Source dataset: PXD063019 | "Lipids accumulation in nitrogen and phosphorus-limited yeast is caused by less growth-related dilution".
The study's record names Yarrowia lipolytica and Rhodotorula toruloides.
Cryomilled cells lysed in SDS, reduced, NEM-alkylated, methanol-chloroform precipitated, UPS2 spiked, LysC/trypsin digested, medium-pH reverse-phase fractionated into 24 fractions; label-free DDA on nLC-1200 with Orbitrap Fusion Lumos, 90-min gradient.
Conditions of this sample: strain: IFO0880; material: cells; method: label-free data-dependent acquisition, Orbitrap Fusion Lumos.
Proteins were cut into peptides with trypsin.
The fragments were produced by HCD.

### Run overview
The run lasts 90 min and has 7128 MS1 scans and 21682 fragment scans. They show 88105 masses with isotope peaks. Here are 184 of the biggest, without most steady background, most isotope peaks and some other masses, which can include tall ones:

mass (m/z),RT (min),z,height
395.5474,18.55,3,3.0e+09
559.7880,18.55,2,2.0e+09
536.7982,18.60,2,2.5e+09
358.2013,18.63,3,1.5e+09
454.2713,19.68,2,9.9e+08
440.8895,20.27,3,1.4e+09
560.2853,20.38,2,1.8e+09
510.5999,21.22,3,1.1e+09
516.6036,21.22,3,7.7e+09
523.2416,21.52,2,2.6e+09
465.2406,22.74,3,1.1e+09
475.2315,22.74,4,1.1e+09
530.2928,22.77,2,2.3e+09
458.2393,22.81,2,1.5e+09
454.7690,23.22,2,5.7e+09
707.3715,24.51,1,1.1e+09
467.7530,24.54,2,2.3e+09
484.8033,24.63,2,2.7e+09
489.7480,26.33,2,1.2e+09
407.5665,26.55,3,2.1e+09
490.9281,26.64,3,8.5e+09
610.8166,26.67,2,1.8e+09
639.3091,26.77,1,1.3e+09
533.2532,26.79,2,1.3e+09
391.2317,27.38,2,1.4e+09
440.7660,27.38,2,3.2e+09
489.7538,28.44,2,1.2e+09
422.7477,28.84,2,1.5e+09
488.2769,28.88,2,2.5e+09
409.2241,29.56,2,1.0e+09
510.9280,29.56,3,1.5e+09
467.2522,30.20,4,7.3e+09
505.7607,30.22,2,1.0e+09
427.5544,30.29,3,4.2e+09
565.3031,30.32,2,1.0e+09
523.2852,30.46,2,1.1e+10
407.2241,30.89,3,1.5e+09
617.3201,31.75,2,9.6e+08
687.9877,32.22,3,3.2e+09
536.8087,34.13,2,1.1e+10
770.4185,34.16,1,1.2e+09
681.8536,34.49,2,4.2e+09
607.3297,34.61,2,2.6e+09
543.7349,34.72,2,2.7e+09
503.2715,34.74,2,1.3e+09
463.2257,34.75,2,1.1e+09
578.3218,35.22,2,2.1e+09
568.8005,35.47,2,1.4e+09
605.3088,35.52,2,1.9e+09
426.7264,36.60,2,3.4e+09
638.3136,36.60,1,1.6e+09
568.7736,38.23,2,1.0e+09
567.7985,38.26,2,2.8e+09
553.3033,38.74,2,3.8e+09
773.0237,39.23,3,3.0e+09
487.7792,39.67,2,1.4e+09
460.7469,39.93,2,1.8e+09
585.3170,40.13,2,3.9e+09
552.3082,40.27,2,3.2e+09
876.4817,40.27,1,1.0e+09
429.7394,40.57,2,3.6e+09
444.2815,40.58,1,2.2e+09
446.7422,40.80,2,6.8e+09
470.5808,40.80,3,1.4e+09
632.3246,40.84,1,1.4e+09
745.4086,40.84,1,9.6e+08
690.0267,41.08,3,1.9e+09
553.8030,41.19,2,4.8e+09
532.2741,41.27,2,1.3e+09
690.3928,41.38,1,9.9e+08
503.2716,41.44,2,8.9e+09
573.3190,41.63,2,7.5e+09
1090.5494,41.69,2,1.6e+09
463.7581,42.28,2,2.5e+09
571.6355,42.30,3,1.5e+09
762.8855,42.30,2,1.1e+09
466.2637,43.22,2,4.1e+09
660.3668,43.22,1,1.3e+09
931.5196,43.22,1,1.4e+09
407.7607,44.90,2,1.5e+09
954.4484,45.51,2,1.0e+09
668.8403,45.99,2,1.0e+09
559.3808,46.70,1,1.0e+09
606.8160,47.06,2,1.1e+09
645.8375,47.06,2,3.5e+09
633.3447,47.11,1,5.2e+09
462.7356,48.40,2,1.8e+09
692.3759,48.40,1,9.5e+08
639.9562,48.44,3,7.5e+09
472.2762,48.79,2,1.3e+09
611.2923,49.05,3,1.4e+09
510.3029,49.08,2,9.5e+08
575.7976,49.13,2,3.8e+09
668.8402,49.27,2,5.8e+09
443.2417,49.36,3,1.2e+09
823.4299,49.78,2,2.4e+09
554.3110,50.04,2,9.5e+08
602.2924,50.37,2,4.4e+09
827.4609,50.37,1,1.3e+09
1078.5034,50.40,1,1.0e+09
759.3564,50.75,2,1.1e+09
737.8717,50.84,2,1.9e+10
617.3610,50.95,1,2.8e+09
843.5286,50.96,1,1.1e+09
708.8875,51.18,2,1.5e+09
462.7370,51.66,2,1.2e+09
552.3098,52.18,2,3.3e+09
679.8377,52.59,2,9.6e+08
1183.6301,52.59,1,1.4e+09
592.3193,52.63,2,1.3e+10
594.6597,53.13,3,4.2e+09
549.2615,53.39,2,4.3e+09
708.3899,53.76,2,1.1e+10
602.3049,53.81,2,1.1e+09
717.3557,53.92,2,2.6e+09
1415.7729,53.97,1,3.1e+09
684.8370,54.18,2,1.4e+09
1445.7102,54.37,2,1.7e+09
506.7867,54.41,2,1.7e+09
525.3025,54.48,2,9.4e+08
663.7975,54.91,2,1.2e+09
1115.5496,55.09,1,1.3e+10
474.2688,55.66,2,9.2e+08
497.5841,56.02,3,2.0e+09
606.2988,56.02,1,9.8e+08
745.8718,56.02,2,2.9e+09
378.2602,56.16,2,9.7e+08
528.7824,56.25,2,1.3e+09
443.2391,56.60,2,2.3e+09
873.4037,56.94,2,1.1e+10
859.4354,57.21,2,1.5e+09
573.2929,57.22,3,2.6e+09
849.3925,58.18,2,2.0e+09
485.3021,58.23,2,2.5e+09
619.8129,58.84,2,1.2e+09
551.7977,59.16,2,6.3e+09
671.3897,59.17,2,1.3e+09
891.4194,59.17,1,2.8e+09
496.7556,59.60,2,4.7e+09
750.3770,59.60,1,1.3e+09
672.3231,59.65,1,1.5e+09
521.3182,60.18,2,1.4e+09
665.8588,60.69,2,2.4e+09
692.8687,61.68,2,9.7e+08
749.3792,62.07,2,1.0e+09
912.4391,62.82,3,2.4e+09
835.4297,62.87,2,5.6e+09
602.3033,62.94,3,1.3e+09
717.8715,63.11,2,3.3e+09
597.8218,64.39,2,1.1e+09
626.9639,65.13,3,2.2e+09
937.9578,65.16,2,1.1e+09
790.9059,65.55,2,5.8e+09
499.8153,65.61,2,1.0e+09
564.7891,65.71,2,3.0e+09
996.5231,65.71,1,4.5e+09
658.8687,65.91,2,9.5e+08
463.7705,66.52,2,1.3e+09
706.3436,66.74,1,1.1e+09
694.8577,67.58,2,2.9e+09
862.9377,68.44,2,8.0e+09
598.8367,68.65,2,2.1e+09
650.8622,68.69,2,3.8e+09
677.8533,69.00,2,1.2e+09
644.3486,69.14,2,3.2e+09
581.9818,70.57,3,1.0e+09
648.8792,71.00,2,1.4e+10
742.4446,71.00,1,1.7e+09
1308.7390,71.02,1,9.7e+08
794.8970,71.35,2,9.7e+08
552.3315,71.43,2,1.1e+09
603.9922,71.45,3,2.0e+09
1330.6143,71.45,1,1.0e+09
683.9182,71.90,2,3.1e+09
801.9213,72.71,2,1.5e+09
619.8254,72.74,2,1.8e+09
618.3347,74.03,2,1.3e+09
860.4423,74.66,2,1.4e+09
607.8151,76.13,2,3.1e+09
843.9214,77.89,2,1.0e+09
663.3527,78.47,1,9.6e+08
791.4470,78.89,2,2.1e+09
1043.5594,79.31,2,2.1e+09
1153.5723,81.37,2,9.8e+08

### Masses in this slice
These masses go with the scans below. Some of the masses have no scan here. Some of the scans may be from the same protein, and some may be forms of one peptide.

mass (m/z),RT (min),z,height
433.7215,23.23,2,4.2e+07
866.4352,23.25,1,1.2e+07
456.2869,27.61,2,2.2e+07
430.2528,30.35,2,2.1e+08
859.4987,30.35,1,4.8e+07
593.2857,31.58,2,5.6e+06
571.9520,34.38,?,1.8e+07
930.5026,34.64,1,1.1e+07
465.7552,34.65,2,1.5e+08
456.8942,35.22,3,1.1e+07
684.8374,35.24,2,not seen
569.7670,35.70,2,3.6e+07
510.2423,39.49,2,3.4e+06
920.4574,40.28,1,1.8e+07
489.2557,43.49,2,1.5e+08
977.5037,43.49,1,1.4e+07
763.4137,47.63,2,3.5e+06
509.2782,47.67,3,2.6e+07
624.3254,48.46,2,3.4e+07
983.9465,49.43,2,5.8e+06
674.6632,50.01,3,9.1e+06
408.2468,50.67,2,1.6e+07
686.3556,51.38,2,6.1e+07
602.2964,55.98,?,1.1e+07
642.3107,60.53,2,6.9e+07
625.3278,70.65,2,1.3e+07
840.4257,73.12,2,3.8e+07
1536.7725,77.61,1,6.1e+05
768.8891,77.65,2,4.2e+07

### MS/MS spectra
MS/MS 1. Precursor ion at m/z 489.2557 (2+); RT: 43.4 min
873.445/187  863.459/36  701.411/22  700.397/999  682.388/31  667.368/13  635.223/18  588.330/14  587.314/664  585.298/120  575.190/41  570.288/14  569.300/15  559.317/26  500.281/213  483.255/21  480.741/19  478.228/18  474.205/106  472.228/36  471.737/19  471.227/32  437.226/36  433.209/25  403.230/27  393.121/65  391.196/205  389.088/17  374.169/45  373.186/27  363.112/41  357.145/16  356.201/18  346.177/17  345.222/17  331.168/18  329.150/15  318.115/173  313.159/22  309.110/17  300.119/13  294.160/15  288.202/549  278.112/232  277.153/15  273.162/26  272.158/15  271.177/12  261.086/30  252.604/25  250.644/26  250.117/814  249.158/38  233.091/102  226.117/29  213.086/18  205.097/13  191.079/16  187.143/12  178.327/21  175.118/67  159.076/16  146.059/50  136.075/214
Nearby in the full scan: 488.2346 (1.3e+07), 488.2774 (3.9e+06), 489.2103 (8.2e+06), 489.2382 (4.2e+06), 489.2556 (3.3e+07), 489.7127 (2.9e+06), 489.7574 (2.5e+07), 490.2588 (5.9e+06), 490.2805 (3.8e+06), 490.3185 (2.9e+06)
Labelled peaks: immonium Y at 136.075, y1 at 175.118, int(PD) at 213.086, int(YL-CO) at 249.158, a2 at 250.117, y4^2 at 250.644, b2-NH3 at 261.086, y2-NH3 at 271.177, int(YL) at 277.153, b2 at 278.112, y2 at 288.202, y5^2 at 294.160, int(SPD) at 300.119, b3-H2O at 373.186, b3-NH3 at 374.169, b3 at 391.196, y3 at 403.230, b4 at 478.228, precursor-NH3^2 at 480.741, y4-NH3 at 483.255, y4 at 500.281, y5-H2O at 569.300, y5-NH3 at 570.288, y5 at 587.314, y6-H2O at 682.388, y6 at 700.397, y7 at 863.459
Potential peptides: {"NYLSPDIR": 0.99}
From: Glycerol-3-phosphate dehydrogenase (FGENESH: predicted gene_14.256, A0A0K3CQV9)

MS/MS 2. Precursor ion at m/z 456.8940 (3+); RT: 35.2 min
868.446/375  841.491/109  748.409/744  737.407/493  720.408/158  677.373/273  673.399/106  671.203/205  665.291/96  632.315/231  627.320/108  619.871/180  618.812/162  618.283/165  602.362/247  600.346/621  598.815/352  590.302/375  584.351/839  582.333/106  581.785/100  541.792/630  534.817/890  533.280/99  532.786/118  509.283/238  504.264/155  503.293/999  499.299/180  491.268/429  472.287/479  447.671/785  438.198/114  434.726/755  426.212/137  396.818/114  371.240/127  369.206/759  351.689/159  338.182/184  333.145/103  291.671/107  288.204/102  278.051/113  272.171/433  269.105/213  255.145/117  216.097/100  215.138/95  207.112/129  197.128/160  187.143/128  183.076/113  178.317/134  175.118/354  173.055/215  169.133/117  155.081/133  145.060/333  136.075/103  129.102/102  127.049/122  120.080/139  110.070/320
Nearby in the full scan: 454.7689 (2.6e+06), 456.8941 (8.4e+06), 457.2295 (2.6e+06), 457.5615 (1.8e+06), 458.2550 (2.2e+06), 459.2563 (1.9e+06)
Labelled peaks: immonium H at 110.070, a2 at 145.060, int(VP-CO) at 169.133, b2 at 173.055, y1 at 175.118, int(TL-CO) at 187.143, int(VP) at 197.128, int(TL) at 215.138, int(NT) at 216.097, y2-NH3 at 255.145, int(MH) at 269.105, y2 at 272.171, y5-H2O^2 at 291.671, y6^2 at 369.206, y3 at 371.240, y7-NH3^2 at 426.212, y7^2 at 434.726, y4 at 472.287, y8^2 at 491.268, y9-H2O^2 at 532.786, y9-NH3^2 at 533.280, y9^2 at 541.792, y5-H2O at 582.333, y10-NH3^2 at 590.302, y10^2 at 598.815, y5 at 600.346, y11-NH3^2 at 618.812, y11^2 at 627.320, y6 at 737.407, y7 at 868.446
Potential peptides: {"DGNTLMHQTVPR": 0.99}
From: Alpha/Beta hydrolase fold (FGENESH: predicted gene_2.50, A0A0K3C948)

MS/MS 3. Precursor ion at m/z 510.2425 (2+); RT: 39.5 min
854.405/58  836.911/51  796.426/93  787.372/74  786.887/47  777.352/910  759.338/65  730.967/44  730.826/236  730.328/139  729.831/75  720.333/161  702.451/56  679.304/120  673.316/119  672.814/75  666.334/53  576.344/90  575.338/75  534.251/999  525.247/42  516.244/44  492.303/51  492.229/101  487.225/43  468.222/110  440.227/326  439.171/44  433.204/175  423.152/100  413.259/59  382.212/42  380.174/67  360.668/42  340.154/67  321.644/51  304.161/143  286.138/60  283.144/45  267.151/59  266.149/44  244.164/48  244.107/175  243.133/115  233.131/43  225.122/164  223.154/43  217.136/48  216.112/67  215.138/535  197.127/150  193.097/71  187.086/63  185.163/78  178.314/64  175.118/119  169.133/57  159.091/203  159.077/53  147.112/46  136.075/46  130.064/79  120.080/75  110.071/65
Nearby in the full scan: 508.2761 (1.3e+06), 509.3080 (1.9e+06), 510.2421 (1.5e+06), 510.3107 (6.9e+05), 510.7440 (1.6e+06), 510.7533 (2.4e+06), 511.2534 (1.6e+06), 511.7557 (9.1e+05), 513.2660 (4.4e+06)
Labelled peaks: immonium W at 159.091, y1 at 175.118, a2 at 215.138, int(GW-CO) at 216.112, b2-H2O at 225.122, b2 at 243.133, int(GW) at 244.107, y2 at 304.161, y5^2 at 360.668, y6-H2O^2 at 380.174, y3 at 433.204, b4-H2O at 468.222, y4-H2O at 516.244, y4 at 534.251, y5 at 720.333, y6-H2O at 759.338, y6 at 777.352
Potential peptides: {"ELGWTEER": 0.95}
From: Glycerol-3-phosphate dehydrogenase (FGENESH: predicted gene_14.256, A0A0K3CQV9)

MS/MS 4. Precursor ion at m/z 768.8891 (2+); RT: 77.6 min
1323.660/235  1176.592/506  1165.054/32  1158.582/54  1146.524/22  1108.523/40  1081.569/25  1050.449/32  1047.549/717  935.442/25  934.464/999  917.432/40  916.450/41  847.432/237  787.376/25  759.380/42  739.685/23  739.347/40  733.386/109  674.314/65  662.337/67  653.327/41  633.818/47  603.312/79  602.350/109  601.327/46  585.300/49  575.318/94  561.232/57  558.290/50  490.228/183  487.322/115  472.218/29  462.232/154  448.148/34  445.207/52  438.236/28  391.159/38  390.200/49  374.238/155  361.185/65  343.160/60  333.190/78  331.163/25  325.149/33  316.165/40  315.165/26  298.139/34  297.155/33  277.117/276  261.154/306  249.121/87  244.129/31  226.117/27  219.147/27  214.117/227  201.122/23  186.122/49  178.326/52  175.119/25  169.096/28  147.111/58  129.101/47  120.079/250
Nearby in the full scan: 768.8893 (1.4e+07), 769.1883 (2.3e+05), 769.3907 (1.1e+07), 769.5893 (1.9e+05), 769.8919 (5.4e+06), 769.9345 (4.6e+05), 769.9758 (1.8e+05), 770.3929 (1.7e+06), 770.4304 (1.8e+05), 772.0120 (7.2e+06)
Labelled peaks: immonium F at 120.079, y1-H2O at 129.101, y1 at 147.111, a3 at 186.122, int(IS) at 201.122, b3 at 214.117, y2-NH3 at 244.129, int(FE-CO) at 249.121, y2 at 261.154, int(FE) at 277.117, int(ISN-H2O) at 297.155, int(ISN) at 315.165, a4 at 333.190, b4 at 361.185, y3 at 374.238, int(FEI) at 390.200, int(SNMD) at 448.148, a5 at 462.232, b5-H2O at 472.218, y4 at 487.322, b5 at 490.228, a6 at 575.318, b6-H2O at 585.300, y5 at 602.350, b6 at 603.312, y11-H2O^2 at 653.327, y11^2 at 662.337, y6 at 733.386, y7 at 847.432, y8-H2O at 916.450, y8 at 934.464, y9 at 1047.549, b10 at 1050.449, b11-NH3 at 1146.524, y10-H2O at 1158.582, y10 at 1176.592, y11 at 1323.660
Potential peptides: {"GGVFEISNMDLINK": 0.99}
From: Alpha/Beta hydrolase fold (FGENESH: predicted gene_2.50, A0A0K3C948)

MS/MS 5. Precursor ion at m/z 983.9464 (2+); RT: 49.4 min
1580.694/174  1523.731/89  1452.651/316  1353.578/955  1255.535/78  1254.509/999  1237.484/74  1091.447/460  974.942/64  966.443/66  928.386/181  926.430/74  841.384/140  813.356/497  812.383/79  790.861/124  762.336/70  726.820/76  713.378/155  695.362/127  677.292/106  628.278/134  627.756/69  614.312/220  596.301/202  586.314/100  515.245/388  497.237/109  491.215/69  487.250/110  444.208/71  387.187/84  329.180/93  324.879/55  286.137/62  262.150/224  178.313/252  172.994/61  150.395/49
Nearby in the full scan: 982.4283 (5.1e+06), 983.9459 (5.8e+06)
Labelled peaks: y2 at 262.150, b3 at 286.137, int(GLTG) at 329.180, b4 at 387.187, b5 at 444.208, a6 at 487.250, y4 at 491.215, b6-H2O at 497.237, b6 at 515.245, a7 at 586.314, b7-H2O at 596.301, b7 at 614.312, y10^2 at 627.756, y5 at 628.278, y11^2 at 677.292, b8-H2O at 695.362, b8 at 713.378, y12^2 at 726.820, y13^2 at 762.336, y14^2 at 790.861, y7 at 813.356, y15^2 at 841.384, y17^2 at 926.430, y8 at 928.386, precursor-H2O^2 at 974.942, y9 at 1091.447, y10-NH3 at 1237.484, y10 at 1254.509, y11 at 1353.578, y12 at 1452.651, y14 at 1580.694
Potential peptides: {"DGLTGAVVYYDGQHNDSR": 0.99}
From: Glycerol-3-phosphate dehydrogenase (FGENESH: predicted gene_14.256, A0A0K3CQV9)

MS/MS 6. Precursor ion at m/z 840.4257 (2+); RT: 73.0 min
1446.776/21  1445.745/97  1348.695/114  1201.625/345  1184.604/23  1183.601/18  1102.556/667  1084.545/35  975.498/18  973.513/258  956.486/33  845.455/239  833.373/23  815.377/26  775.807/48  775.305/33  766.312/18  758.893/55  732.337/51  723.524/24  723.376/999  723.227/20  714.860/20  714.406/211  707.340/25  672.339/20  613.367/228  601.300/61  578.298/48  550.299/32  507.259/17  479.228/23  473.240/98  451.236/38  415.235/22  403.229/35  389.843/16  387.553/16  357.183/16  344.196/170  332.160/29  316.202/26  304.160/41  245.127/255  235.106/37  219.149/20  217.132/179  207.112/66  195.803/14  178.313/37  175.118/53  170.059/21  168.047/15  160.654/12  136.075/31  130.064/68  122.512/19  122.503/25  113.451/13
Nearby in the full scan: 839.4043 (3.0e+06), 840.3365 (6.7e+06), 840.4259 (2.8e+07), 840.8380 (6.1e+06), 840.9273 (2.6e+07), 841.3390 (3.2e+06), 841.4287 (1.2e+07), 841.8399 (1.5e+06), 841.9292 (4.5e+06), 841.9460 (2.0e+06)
Labelled peaks: immonium Y at 136.075, y1 at 175.118, a2 at 207.112, int(PF-CO) at 217.132, b2 at 235.106, int(PF) at 245.127, y2 at 304.160, b3 at 332.160, int(PFV) at 344.196, y3 at 403.229, int(APFV) at 415.235, a4 at 451.236, int(PFVE) at 473.240, b4 at 479.228, a5 at 550.299, b5 at 578.298, int(PFVEQ) at 601.300, y5 at 613.367, b6 at 707.340, y12-NH3^2 at 714.860, y12^2 at 723.376, int(PFVEQM) at 732.337, y13^2 at 758.893, y7 at 845.455, y8-NH3 at 956.486, y8 at 973.513, y9-H2O at 1084.545, y9 at 1102.556, y10-NH3 at 1184.604, y10 at 1201.625, y11 at 1348.695, y12 at 1445.745
Potential peptides: {"YAPFVEQMTPIVER": 0.99}
From: BY PROTMAP: gi|472581879|gb|EMS19594.1| checkpoint serine/threonine-protein kinase [Rhodosporidium toruloides NP11] gi|647402867|emb|CDR49069.1| RHTO0S22e02476g1_1 [Rhodosporidium toruloides] (FGENESH: predicted gene_15.116, A0A0K3CMT0)

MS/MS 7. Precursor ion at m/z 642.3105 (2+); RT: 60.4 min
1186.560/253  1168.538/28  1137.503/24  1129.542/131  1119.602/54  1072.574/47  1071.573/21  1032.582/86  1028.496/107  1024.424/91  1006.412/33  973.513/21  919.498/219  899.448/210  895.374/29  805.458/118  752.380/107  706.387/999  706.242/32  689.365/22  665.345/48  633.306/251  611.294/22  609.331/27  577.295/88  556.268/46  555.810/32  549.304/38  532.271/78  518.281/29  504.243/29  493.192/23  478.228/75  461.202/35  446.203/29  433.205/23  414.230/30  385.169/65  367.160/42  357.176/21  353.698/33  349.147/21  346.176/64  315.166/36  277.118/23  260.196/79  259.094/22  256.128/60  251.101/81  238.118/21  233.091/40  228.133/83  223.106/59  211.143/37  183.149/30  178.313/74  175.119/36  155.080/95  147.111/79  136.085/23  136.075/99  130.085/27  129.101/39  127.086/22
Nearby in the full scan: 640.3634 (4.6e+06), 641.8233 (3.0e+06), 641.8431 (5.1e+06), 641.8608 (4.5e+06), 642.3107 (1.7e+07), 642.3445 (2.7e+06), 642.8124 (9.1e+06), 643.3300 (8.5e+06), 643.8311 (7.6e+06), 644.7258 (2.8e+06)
Labelled peaks: a2 at 127.086, y1-H2O at 129.101, y1-NH3 at 130.085, y1 at 147.111, b2 at 155.080, a3 at 228.133, b3-H2O at 238.118, b3 at 256.128, y2 at 260.196, int(EF) at 277.118, a4 at 357.176, b4-H2O at 367.160, b4 at 385.169, int(SFEE) at 493.192, y4 at 518.281, y9-H2O^2 at 556.268, precursor-H2O^2 at 633.306, y5 at 665.345, y6 at 752.380, b8 at 895.374, y7 at 899.448, b9-H2O at 1006.412, b9 at 1024.424, y8 at 1028.496, y9 at 1129.542, b10 at 1137.503, y10-H2O at 1168.538, y10 at 1186.560
Potential peptides: {"PGTEFSFEEIK": 0.99}
From: BY PROTMAP: gi|472581879|gb|EMS19594.1| checkpoint serine/threonine-protein kinase [Rhodosporidium toruloides NP11] gi|647402867|emb|CDR49069.1| RHTO0S22e02476g1_1 [Rhodosporidium toruloides] (FGENESH: predicted gene_15.116, A0A0K3CMT0)

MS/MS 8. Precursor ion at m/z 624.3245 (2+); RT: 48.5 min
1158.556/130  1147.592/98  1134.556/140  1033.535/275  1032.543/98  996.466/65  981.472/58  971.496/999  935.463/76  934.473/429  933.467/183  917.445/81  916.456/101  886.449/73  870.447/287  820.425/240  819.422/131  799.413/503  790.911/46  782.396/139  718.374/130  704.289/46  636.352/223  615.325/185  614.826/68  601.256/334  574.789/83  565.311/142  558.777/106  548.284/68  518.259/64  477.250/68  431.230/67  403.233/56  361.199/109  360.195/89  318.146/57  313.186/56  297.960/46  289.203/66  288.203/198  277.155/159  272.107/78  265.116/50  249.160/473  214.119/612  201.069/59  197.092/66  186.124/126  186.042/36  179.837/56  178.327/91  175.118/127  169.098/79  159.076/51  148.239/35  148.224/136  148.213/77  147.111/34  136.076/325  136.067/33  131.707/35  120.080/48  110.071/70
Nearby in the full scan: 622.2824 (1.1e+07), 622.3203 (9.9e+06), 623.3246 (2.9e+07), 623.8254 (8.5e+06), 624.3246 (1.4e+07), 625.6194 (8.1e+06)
Labelled peaks: immonium Y at 136.076, y1 at 175.118, a2 at 249.160, int(YT) at 265.116, b2 at 277.155, y2 at 288.203, b3-H2O at 360.195, b4-H2O at 431.230, y8-H2O^2 at 477.250, y4-NH3 at 548.284, y9-H2O^2 at 558.777, y4 at 565.311, precursor-H2O^2 at 615.325, y5 at 636.352, y6 at 799.413, y7 at 870.447, y8 at 971.496, y9 at 1134.556
Potential peptides: {"IYTAYAYNIR": 0.99}
From: Eukaryotic mitochondrial regulator protein-domain containing protein (FGENESH: predicted gene_17.77, A0A0K3CQU3)
Further peaks fit a co-eluting peptide: VNVNTSIDDLR/2 at m/z 623.32, with b2 at 214.119, b3 at 313.186, y3 at 403.233, y4 at 518.259, y6 at 718.374, y7 at 819.422, y8 at 933.467

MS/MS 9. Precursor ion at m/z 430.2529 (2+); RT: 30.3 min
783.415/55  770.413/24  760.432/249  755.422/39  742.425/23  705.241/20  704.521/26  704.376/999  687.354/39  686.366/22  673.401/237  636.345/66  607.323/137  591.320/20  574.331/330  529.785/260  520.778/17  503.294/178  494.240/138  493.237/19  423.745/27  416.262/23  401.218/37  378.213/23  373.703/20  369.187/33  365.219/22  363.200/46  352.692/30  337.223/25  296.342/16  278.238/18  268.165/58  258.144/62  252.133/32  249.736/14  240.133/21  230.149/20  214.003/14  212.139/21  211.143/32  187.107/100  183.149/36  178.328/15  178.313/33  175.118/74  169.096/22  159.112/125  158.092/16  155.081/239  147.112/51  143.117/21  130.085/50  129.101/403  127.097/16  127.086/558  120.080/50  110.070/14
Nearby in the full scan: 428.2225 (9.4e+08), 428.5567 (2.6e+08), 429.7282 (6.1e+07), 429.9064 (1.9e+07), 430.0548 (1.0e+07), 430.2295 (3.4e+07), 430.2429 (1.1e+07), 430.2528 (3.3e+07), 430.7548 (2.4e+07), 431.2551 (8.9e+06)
Labelled peaks: y1-NH3 at 158.092, a2 at 159.112, b2-H2O at 169.096, y1 at 175.118, b2 at 187.107, int(SVA-H2O) at 240.133, int(SVA) at 258.144, b3-H2O at 268.165, y3 at 416.262, y4 at 503.294, y5 at 574.331, y6 at 673.401, y7-H2O at 742.425, y7 at 760.432
Potential peptides: {"VSVASIQR": 0.98}
From: BY PROTMAP: gi|647394422|emb|CDR35651.1| RHTO0S01e04082g1_1 [Rhodosporidium toruloides] (FGENESH: predicted gene_10.176, A0A0K3CKK7)

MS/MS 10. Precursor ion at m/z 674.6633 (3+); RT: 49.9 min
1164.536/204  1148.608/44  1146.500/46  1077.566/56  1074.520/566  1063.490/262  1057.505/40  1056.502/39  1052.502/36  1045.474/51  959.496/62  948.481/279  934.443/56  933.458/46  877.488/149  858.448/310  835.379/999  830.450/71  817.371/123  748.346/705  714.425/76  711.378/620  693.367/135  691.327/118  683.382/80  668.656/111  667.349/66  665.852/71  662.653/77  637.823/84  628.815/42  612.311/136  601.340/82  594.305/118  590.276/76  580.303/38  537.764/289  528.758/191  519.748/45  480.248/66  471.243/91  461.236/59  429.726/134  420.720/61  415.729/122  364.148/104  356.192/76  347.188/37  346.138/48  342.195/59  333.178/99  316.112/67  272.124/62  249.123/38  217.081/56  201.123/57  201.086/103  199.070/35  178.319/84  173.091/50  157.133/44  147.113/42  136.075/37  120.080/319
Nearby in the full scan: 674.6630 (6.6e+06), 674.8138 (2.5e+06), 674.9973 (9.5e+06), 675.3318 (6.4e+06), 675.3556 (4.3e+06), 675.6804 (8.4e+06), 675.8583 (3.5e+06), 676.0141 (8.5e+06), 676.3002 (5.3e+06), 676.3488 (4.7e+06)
Labelled peaks: immonium F at 120.080, y1 at 147.113, int(TD-H2O) at 199.070, int(TV) at 201.123, int(TD) at 217.081, int(FT) at 249.123, y3 at 333.178, int(FTD-H2O) at 346.138, b7-H2O^2 at 347.188, b7^2 at 356.192, int(FTD) at 364.148, b8-H2O^2 at 420.720, b8^2 at 429.726, y4 at 461.236, b9-H2O^2 at 471.243, b9^2 at 480.248, b10-H2O^2 at 528.758, b10^2 at 537.764, y5 at 590.276, b11^2 at 594.305, b6 at 612.311, b12-H2O^2 at 628.815, b12^2 at 637.823, precursor-H2O^3 at 668.656, a7 at 683.382, y6 at 691.327, b7-H2O at 693.367, b7 at 711.378, y7 at 748.346, y8-H2O at 817.371, a8 at 830.450, y8 at 835.379, b8 at 858.448, b9 at 959.496, y10-H2O at 1045.474, b10-H2O at 1056.502, b10-NH3 at 1057.505, y10 at 1063.490, b10 at 1074.520, y11 at 1164.536
Potential peptides: {"EGRAPTVFTDLSGTEQGEK": 0.99}
From: Eukaryotic mitochondrial regulator protein-domain containing protein (FGENESH: predicted gene_17.77, A0A0K3CQU3)

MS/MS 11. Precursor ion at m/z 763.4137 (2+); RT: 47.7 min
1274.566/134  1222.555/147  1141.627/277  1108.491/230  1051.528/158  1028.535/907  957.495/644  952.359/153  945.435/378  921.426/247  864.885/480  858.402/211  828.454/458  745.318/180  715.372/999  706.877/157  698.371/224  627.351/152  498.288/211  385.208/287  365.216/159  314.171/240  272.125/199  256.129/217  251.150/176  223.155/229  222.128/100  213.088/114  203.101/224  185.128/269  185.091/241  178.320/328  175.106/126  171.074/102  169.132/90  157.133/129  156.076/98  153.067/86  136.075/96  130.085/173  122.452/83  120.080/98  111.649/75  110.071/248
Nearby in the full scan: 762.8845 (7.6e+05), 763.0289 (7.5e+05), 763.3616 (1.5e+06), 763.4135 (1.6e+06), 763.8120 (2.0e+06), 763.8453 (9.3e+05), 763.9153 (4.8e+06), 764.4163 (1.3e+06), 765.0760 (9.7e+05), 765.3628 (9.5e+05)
Labelled peaks: y1-NH3 at 130.085, a2 at 157.133, b2 at 185.128, int(AEA) at 272.125, b3 at 314.171, b4 at 385.208, b5 at 498.288, b7 at 698.371, y13^2 at 706.877, y6 at 715.372, y7 at 828.454, y8 at 957.495, y9 at 1028.535, y10 at 1141.627
Potential peptides: {"LAEALAELPADERK": 0.99}
From: Nucleolar protein 12 (AAT19DRAFT_12055, A0A2T0AF61)

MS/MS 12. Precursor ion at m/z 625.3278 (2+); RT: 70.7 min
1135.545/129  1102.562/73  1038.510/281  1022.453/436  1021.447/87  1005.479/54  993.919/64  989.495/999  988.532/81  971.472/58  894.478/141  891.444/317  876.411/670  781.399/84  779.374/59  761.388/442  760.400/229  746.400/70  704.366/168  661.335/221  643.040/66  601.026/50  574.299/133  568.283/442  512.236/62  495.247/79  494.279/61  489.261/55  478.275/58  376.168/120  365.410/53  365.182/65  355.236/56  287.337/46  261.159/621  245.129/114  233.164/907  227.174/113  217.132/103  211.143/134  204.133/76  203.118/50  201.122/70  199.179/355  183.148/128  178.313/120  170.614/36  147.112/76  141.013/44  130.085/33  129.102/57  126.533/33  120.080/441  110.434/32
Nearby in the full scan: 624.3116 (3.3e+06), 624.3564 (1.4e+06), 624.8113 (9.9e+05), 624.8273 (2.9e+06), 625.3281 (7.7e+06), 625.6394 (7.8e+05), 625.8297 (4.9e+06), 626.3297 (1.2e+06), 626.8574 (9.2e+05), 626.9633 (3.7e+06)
Labelled peaks: immonium F at 120.080, y1-H2O at 129.102, y1-NH3 at 130.085, y1 at 147.112, a2 at 183.148, y2 at 204.133, b2 at 211.143, int(PFM) at 376.168, y11^2 at 568.283, y6 at 574.299, y7 at 661.335, y8 at 760.400, y9 at 891.444, y10 at 1038.510, y11 at 1135.545
Potential peptides: {"LPFMVSPAAMGK as its M+1 isotope": 0.99}
From: Dynamin related GTPase (Rt10032_c09g3990, A0A511KHX8)

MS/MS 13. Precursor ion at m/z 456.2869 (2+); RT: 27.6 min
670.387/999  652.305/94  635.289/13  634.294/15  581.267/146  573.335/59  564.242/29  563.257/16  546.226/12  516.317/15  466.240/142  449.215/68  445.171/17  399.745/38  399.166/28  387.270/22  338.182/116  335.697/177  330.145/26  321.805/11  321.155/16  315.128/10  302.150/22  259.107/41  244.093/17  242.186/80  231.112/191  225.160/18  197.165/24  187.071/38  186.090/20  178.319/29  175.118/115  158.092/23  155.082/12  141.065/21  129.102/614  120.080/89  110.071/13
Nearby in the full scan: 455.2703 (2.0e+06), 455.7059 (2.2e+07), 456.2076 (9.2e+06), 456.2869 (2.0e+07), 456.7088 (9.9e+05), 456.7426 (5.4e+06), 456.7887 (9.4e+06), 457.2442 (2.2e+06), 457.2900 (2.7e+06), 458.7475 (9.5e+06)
Labelled peaks: int(PG) at 155.082, y1-NH3 at 158.092, y1 at 175.118, int(GE) at 187.071, b2-NH3 at 225.160, b2 at 242.186, y6^2 at 335.697, y3 at 387.270, y7^2 at 399.745, y4 at 516.317, y5 at 573.335, y6 at 670.387
Potential peptides: {"LKPGEIVR": 0.95}
From: Alpha/Beta hydrolase fold (FGENESH: predicted gene_2.50, A0A0K3C948)

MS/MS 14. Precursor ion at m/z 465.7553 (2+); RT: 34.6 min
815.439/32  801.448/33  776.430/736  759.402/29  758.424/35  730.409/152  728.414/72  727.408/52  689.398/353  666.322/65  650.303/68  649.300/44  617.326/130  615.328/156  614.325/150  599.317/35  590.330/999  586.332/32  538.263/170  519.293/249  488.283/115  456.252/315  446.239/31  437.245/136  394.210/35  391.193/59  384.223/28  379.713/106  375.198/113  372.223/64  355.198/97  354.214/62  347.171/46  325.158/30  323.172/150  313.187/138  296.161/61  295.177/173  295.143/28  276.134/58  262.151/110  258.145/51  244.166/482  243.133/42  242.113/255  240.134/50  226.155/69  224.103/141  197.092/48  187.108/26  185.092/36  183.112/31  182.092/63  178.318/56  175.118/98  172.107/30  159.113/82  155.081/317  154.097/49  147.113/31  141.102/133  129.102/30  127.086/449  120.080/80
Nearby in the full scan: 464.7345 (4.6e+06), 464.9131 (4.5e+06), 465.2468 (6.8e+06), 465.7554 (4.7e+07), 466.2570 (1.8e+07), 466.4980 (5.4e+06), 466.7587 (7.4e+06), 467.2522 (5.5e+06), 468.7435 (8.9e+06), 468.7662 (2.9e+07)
Labelled peaks: immonium F at 120.080, a2 at 127.086, y1-H2O at 129.102, y1 at 147.113, b2 at 155.081, int(SV-CO) at 159.113, int(PS) at 185.092, int(SV) at 187.108, b3-H2O at 224.103, y2-H2O at 226.155, int(SVA-H2O) at 240.134, b3 at 242.113, y2 at 244.166, int(SVA) at 258.145, int(FQ) at 276.134, b4-H2O at 323.172, int(AFQ) at 347.171, y3-H2O at 354.214, y3-NH3 at 355.198, y3 at 372.223, y7-H2O^2 at 379.713, b5-H2O at 394.210, y8^2 at 437.245, int(VAFQ) at 446.239, y4 at 519.293, y5 at 590.330, y6 at 689.398, y7-H2O at 758.424, y7-NH3 at 759.402, y7 at 776.430
Potential peptides: {"GPSVAFQPK": 0.99}
From: Nucleolar protein 12 (AAT19DRAFT_12055, A0A2T0AF61)
Further peaks fit a co-eluting peptide: LRQSELQFESR/3 at m/z 464.91, with y1 at 175.118, y2 at 262.151, y3 at 391.193, y4 at 538.263, b5 at 614.325, y5 at 666.322, b6 at 727.408

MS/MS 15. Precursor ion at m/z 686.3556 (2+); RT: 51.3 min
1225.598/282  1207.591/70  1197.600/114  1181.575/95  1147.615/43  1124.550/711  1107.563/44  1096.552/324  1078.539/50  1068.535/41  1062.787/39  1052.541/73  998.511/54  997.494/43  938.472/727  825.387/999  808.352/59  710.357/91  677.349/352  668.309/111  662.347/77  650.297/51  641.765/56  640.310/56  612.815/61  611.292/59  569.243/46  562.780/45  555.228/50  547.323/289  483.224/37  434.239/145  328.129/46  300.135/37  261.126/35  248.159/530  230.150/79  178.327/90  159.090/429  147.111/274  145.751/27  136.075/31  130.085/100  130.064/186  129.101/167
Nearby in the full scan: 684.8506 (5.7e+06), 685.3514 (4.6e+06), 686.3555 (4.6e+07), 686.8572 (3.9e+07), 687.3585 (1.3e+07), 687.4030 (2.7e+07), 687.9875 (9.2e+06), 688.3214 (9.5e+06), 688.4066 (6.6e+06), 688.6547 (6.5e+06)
Labelled peaks: y1-H2O at 129.101, y1-NH3 at 130.085, immonium Y at 136.075, y1 at 147.111, immonium W at 159.090, y2-H2O at 230.150, y2 at 248.159, y3 at 434.239, y4 at 547.323, b8^2 at 562.780, b4 at 611.292, y5 at 662.347, precursor-H2O^2 at 677.349, b5 at 710.357, b6 at 825.387, b7 at 938.472, y8 at 1052.541, a8 at 1096.552, b8 at 1124.550, y9-H2O at 1197.600, b9-H2O at 1207.591, b9 at 1225.598
Potential peptides: {"RYYQVDLWTK": 0.99}
From: BY PROTMAP: gi|472581879|gb|EMS19594.1| checkpoint serine/threonine-protein kinase [Rhodosporidium toruloides NP11] gi|647402867|emb|CDR49069.1| RHTO0S22e02476g1_1 [Rhodosporidium toruloides] (FGENESH: predicted gene_15.116, A0A0K3CMT0)

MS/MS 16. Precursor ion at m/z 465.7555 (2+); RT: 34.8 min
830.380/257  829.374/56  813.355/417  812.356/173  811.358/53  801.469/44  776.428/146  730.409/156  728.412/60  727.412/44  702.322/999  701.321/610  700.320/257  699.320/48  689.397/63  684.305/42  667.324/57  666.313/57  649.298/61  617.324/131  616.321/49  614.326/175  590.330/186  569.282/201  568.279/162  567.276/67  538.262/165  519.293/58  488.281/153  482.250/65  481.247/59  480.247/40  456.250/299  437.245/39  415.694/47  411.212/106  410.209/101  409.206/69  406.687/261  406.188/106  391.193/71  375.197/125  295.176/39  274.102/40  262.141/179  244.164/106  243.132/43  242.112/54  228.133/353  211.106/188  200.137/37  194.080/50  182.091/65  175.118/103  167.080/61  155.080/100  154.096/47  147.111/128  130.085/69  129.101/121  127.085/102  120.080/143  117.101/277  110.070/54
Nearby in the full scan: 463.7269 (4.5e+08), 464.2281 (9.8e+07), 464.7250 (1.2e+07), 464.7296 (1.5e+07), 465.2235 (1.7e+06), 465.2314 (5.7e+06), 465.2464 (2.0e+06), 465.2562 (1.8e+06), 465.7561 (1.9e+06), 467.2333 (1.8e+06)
The same precursor as scan 14 and at about the same time. The peaks in common include scan 14's b3, y1, y2, y4, y5, y6, y7 and y8^2.
Labelled peaks: immonium F at 120.080, a2 at 127.085, y1-H2O at 129.101, y1-NH3 at 130.085, y1 at 147.111, b2 at 155.080, b3 at 242.112, y2 at 244.164, y8^2 at 437.245, y4 at 519.293, y5 at 590.330, y6 at 689.397, y7 at 776.428
Potential peptides: {"GPSVAFQPK": 0.90}
From: Nucleolar protein 12 (AAT19DRAFT_12055, A0A2T0AF61)
Further peaks fit a co-eluting peptide: LRQSELQFESR/3 at m/z 464.91, with y1 at 175.118, y3 at 391.193, y4 at 538.262, b5 at 614.326, b6 at 727.412

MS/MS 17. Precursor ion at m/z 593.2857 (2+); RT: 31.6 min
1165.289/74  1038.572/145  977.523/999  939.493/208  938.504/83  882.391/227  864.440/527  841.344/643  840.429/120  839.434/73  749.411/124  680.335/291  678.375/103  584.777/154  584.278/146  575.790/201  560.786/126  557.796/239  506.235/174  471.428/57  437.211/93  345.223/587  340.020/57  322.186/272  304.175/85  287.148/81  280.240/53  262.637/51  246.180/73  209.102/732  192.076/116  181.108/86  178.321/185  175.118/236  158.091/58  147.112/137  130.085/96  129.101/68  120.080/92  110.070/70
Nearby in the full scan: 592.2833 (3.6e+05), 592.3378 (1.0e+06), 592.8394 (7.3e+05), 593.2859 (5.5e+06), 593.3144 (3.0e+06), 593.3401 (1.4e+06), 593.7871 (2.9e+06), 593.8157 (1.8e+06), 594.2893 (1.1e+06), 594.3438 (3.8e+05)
Labelled peaks: immonium F at 120.080, y1-NH3 at 158.091, y1 at 175.118, b2-NH3 at 287.148, b2 at 304.175, y3 at 345.223, b4 at 506.235, precursor-H2O^2 at 584.278, precursor-NH3^2 at 584.777, y6 at 680.335, b7 at 841.344, y8 at 882.391
Potential peptides: {"FRSDGYDLGR": 0.75}
From: BY PROTMAP: gi|472581879|gb|EMS19594.1| checkpoint serine/threonine-protein kinase [Rhodosporidium toruloides NP11] gi|647402867|emb|CDR49069.1| RHTO0S22e02476g1_1 [Rhodosporidium toruloides] (FGENESH: predicted gene_15.116, A0A0K3CMT0), if the peptide is right

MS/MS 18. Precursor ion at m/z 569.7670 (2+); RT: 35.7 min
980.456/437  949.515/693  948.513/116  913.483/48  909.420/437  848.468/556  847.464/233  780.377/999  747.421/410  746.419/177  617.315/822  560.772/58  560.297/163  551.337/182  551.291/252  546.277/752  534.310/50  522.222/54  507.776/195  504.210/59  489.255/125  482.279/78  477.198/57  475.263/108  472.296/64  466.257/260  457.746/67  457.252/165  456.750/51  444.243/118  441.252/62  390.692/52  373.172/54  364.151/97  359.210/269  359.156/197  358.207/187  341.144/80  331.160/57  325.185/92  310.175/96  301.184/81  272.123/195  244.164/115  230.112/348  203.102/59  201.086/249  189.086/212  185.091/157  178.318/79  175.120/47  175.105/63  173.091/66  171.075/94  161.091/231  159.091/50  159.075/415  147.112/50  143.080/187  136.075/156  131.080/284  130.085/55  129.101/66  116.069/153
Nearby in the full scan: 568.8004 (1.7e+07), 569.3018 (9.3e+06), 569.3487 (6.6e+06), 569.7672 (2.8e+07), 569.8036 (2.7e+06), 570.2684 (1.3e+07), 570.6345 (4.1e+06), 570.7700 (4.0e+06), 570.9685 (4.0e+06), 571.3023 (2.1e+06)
Labelled peaks: a2 at 131.080, immonium Y at 136.075, int(AA) at 143.080, b2 at 159.075, immonium W at 159.091, int(AE-CO) at 173.091, y1 at 175.120, int(AE) at 201.086, b3 at 230.112, int(AAE) at 272.123, a4 at 331.160, b4-H2O at 341.144, b4 at 359.156, int(AEY) at 364.151, y7^2 at 390.692, y4 at 489.255, b5-H2O at 504.210, b5 at 522.222, y5 at 546.277, y6 at 617.315, y7 at 780.377, y8 at 909.420, y9 at 980.456
Potential peptides: {"SAAEYAGGAWR": 0.99}
From: BY PROTMAP: gi|647395577|emb|CDR37101.1| RHTO0S02e10792g1_1 [Rhodosporidium toruloides] (FGENESH: predicted gene_1.112, A0A0K3CAT2)

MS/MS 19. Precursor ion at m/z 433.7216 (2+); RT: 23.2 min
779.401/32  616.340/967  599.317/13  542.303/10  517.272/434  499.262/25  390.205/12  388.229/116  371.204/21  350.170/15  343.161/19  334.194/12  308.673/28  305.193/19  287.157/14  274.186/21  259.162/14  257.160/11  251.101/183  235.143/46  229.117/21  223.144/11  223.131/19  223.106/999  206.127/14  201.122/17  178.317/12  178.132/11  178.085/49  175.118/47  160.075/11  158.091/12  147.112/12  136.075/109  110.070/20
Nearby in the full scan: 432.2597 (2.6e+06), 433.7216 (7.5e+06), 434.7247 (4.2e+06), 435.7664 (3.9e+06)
Labelled peaks: immonium Y at 136.075, y1-NH3 at 158.091, y1 at 175.118, int(VE-CO) at 201.122, a2 at 223.106, int(VE) at 229.117, b2 at 251.101, y2-NH3 at 257.160, y2 at 274.186, y5^2 at 308.673, int(VEN) at 343.161, b3 at 350.170, y3-NH3 at 371.204, y3 at 388.229, y6^2 at 390.205, y4-H2O at 499.262, y4 at 517.272, y5-NH3 at 599.317, y5 at 616.340, y6 at 779.401
Potential peptides: {"SYVENVR": 0.99}
From: Nucleolar protein 12 (AAT19DRAFT_12055, A0A2T0AF61)

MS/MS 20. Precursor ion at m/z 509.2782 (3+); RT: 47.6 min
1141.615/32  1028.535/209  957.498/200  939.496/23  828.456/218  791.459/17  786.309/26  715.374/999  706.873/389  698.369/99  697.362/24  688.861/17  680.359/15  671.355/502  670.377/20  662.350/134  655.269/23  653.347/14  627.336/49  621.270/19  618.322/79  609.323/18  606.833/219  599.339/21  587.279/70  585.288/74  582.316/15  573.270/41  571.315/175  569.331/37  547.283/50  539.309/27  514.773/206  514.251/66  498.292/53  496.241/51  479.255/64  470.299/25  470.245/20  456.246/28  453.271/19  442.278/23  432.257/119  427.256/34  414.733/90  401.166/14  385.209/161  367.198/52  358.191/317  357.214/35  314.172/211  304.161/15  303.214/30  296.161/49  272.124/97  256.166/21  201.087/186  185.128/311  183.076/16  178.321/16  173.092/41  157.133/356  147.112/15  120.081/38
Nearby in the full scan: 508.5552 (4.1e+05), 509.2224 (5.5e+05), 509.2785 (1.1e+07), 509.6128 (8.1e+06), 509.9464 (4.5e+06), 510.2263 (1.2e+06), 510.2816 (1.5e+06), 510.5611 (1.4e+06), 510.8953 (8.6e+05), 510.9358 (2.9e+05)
The same neutral mass as scan 11, at another charge and at about the same time. Shared peaks include that scan's b5, b7, y6, y7, y8, y9, y10 and y13^2.
Labelled peaks: y1 at 147.112, a2 at 157.133, int(AE-CO) at 173.092, int(AE-H2O) at 183.076, b2 at 185.128, int(AE) at 201.087, int(ALA) at 256.166, int(AEA) at 272.124, b3-H2O at 296.161, y2 at 303.214, b3 at 314.172, a4 at 357.214, y6^2 at 358.191, b4-H2O at 367.198, b4 at 385.209, y7^2 at 414.733, int(LAEL) at 427.256, y3 at 432.257, y8-H2O^2 at 470.245, a5 at 470.299, y8^2 at 479.255, b5 at 498.292, y9^2 at 514.773, y4 at 547.283, b6 at 569.331, y10^2 at 571.315, y11^2 at 606.833, y5 at 618.322, y12-H2O^2 at 662.350, a7 at 670.377, y12^2 at 671.355, b7-H2O at 680.359, y6-H2O at 697.362, b7 at 698.369, y13^2 at 706.873, y6 at 715.374, y7 at 828.456, y8-H2O at 939.496, y8 at 957.498, y9 at 1028.535, y10 at 1141.615
Potential peptides: {"LAEALAELPADERK": 0.99}
From: Nucleolar protein 12 (AAT19DRAFT_12055, A0A2T0AF61)

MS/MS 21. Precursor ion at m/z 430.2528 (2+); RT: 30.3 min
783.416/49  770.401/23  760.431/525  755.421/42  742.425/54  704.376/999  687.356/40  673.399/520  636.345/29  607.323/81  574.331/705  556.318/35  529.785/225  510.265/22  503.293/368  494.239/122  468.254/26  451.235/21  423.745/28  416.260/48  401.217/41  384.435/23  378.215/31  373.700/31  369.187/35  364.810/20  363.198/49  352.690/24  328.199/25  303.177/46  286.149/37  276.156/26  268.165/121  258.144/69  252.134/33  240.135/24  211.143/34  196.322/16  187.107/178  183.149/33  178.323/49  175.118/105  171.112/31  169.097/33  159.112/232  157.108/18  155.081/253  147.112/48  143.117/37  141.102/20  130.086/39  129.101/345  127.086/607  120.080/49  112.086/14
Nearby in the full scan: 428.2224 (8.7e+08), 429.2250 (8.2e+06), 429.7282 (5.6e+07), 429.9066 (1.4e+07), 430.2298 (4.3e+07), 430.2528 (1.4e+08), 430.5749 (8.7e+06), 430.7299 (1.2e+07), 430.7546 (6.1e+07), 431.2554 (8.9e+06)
Same precursor as scan 9 and at about the same time. The peaks in common include that scan's b2, y1, y3, y4, y5, y6 and y7.
Labelled peaks: immonium R-NH3 at 112.086, int(VA-CO) at 143.117, y1-H2O at 157.108, a2 at 159.112, b2-H2O at 169.097, int(VA) at 171.112, y1 at 175.118, b2 at 187.107, int(SVA-H2O) at 240.135, int(SVA) at 258.144, b3-H2O at 268.165, y2-NH3 at 286.149, y2 at 303.177, y6-H2O^2 at 328.199, y3 at 416.260, y4 at 503.293, y5-H2O at 556.318, y5 at 574.331, y6 at 673.399, y7-H2O at 742.425, y7 at 760.431
Potential peptides: {"VSVASIQR": 0.99}
From: BY PROTMAP: gi|647394422|emb|CDR35651.1| RHTO0S01e04082g1_1 [Rhodosporidium toruloides] (FGENESH: predicted gene_10.176, A0A0K3CKK7)

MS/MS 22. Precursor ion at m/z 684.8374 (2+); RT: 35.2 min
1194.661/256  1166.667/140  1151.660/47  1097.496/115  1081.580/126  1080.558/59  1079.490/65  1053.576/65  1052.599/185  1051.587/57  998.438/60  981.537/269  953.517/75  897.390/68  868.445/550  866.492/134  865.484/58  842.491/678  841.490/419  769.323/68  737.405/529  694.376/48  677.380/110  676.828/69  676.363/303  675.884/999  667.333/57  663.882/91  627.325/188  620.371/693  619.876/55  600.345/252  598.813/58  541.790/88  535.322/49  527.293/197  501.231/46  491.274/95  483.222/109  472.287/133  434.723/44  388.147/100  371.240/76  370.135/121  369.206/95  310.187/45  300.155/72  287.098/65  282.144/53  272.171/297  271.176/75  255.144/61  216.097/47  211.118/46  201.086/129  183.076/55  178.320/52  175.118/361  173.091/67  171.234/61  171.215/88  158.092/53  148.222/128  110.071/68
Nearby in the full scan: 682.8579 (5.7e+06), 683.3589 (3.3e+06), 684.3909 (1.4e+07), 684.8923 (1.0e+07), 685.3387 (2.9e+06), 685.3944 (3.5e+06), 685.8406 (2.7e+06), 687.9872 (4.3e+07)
The same neutral mass as scan 2, at another charge and at about the same time. Shared peaks include scan 2's y6, y6^2, y7, y7^2, y8^2, y9^2, y10^2 and y11^2.
Labelled peaks: immonium H at 110.071, y1-NH3 at 158.092, y1 at 175.118, int(NT) at 216.097, y2-NH3 at 255.144, y2 at 272.171, b3 at 287.098, y6^2 at 369.206, b4-H2O at 370.135, y3 at 371.240, b4 at 388.147, y7^2 at 434.723, y4 at 472.287, b5-H2O at 483.222, y8^2 at 491.274, b5 at 501.231, y9^2 at 541.790, y10^2 at 598.813, y5 at 600.345, y11^2 at 627.325, y6 at 737.405, b7 at 769.323, y7 at 868.445, b8 at 897.390, y8 at 981.537, b9 at 998.438, b10-H2O at 1079.490, b10 at 1097.496
Potential peptides: {"DGNTLMHQTVPR": 0.99}
From: Alpha/Beta hydrolase fold (FGENESH: predicted gene_2.50, A0A0K3C948)

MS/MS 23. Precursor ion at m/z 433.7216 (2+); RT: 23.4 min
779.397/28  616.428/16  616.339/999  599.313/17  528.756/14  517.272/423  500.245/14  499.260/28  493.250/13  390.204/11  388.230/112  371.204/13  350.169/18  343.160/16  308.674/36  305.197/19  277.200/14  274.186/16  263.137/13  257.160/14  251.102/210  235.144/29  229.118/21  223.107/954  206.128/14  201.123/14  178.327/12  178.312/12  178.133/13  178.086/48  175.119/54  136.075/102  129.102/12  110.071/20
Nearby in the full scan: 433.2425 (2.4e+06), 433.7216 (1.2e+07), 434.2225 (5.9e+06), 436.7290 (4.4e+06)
The same precursor as scan 19 and at about the same time. The peaks in common include that scan's y1, y2, y3, y4, y5, y5^2, y6 and y6^2.
Labelled peaks: immonium Y at 136.075, y1 at 175.119, int(VE-CO) at 201.123, a2 at 223.107, int(VE) at 229.118, int(YV-CO) at 235.144, b2 at 251.102, y2-NH3 at 257.160, int(YV) at 263.137, y2 at 274.186, y5^2 at 308.674, int(VEN) at 343.160, b3 at 350.169, y3-NH3 at 371.204, y3 at 388.230, y6^2 at 390.204, y4-H2O at 499.260, y4-NH3 at 500.245, y4 at 517.272, y5-NH3 at 599.313, y5 at 616.339, y6 at 779.397
Potential peptides: {"SYVENVR": 0.99}
From: Nucleolar protein 12 (AAT19DRAFT_12055, A0A2T0AF61)

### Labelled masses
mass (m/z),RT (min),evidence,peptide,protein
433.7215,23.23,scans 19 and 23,SYVENVR,Nucleolar protein 12 (A0A2T0AF61)
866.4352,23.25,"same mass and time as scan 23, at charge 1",SYVENVR,Nucleolar protein 12 (A0A2T0AF61)
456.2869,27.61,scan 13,LKPGEIVR,Alpha/Beta hydrolase fold (A0A0K3C948)
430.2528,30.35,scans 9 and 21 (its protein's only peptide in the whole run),VSVASIQR,BY PROTMAP: gi|647394422|emb|CDR35651.1| RHTO0S01e04082g1_1 [Rhodosporidium toruloides] (A0A0K3CKK7) (rests on one peptide)
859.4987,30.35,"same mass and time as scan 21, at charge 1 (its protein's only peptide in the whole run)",VSVASIQR,BY PROTMAP: gi|647394422|emb|CDR35651.1| RHTO0S01e04082g1_1 [Rhodosporidium toruloides] (A0A0K3CKK7) (rests on one peptide)
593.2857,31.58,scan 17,FRSDGYDLGR (uncertain),"BY PROTMAP: gi|472581879|gb|EMS19594.1| checkpoint serine/threonine-protein kinase [Rhodosporidium toruloides NP11] gi|647402867|emb|CDR49069.1| RHTO0S22e02476g1_1 [Rhodosporidium toruloides] (A0A0K3CMT0), if the peptide is right"
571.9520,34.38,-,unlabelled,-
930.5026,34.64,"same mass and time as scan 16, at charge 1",GPSVAFQPK,Nucleolar protein 12 (A0A2T0AF61)
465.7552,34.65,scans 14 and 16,GPSVAFQPK,Nucleolar protein 12 (A0A2T0AF61)
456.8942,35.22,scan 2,DGNTLMHQTVPR,Alpha/Beta hydrolase fold (A0A0K3C948)
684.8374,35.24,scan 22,DGNTLMHQTVPR,Alpha/Beta hydrolase fold (A0A0K3C948)
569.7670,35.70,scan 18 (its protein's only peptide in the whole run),SAAEYAGGAWR,BY PROTMAP: gi|647395577|emb|CDR37101.1| RHTO0S02e10792g1_1 [Rhodosporidium toruloides] (A0A0K3CAT2) (rests on one peptide)
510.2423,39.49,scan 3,ELGWTEER,Glycerol-3-phosphate dehydrogenase (A0A0K3CQV9)
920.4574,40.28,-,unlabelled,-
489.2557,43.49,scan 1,NYLSPDIR,Glycerol-3-phosphate dehydrogenase (A0A0K3CQV9)
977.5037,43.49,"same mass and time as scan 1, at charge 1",NYLSPDIR,Glycerol-3-phosphate dehydrogenase (A0A0K3CQV9)
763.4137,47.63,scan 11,LAEALAELPADERK,Nucleolar protein 12 (A0A2T0AF61)
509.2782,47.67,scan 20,LAEALAELPADERK,Nucleolar protein 12 (A0A2T0AF61)
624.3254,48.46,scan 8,IYTAYAYNIR,Eukaryotic mitochondrial regulator protein-domain containing protein (A0A0K3CQU3)
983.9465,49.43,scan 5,DGLTGAVVYYDGQHNDSR,Glycerol-3-phosphate dehydrogenase (A0A0K3CQV9)
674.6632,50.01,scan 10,EGRAPTVFTDLSGTEQGEK,Eukaryotic mitochondrial regulator protein-domain containing protein (A0A0K3CQU3)
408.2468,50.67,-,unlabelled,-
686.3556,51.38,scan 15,RYYQVDLWTK,BY PROTMAP: gi|472581879|gb|EMS19594.1| checkpoint serine/threonine-protein kinase [Rhodosporidium toruloides NP11] gi|647402867|emb|CDR49069.1| RHTO0S22e02476g1_1 [Rhodosporidium toruloides] (A0A0K3CMT0)
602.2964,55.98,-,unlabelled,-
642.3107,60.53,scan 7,PGTEFSFEEIK,BY PROTMAP: gi|472581879|gb|EMS19594.1| checkpoint serine/threonine-protein kinase [Rhodosporidium toruloides NP11] gi|647402867|emb|CDR49069.1| RHTO0S22e02476g1_1 [Rhodosporidium toruloides] (A0A0K3CMT0)
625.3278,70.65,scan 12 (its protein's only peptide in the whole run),LPFMVSPAAMGK as its M+1 isotope,Dynamin related GTPase (A0A511KHX8) (rests on one peptide)
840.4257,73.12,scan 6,YAPFVEQMTPIVER,BY PROTMAP: gi|472581879|gb|EMS19594.1| checkpoint serine/threonine-protein kinase [Rhodosporidium toruloides NP11] gi|647402867|emb|CDR49069.1| RHTO0S22e02476g1_1 [Rhodosporidium toruloides] (A0A0K3CMT0)
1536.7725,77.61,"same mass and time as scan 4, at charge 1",GGVFEISNMDLINK,Alpha/Beta hydrolase fold (A0A0K3C948)
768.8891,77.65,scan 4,GGVFEISNMDLINK,Alpha/Beta hydrolase fold (A0A0K3C948)

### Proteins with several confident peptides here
- Scans 1, 3 and 5: 3 peptides of Glycerol-3-phosphate dehydrogenase (FGENESH: predicted gene_14.256, A0A0K3CQV9). These scans cover residues 242-259, 408-415 and 609-616 of its 1351 residues.
- Scans 2, 4, 13 and 22: 3 peptides of Alpha/Beta hydrolase fold (FGENESH: predicted gene_2.50, A0A0K3C948). These scans cover residues 224-237, 452-463 and 520-527 of its 597 residues.
- Scans 6, 7 and 15: 3 peptides of BY PROTMAP: gi|472581879|gb|EMS19594.1| checkpoint serine/threonine-protein kinase [Rhodosporidium toruloides NP11] gi|647402867|emb|CDR49069.1| RHTO0S22e02476g1_1 [Rhodosporidium toruloides] (FGENESH: predicted gene_15.116, A0A0K3CMT0). These scans cover residues 474-484, 890-903 and 1433-1442 of its 1501 residues. Scan 17 may belong here too.
- Scans 8 and 10: 2 peptides of Eukaryotic mitochondrial regulator protein-domain containing protein (FGENESH: predicted gene_17.77, A0A0K3CQU3). These scans cover residues 120-129 and 270-288 of its 334 residues.
- Scans 11, 14, 16, 19, 20 and 23: 3 peptides of Nucleolar protein 12 (AAT19DRAFT_12055, A0A2T0AF61). These scans cover residues 50-58, 470-476 and 588-601 of its 672 residues.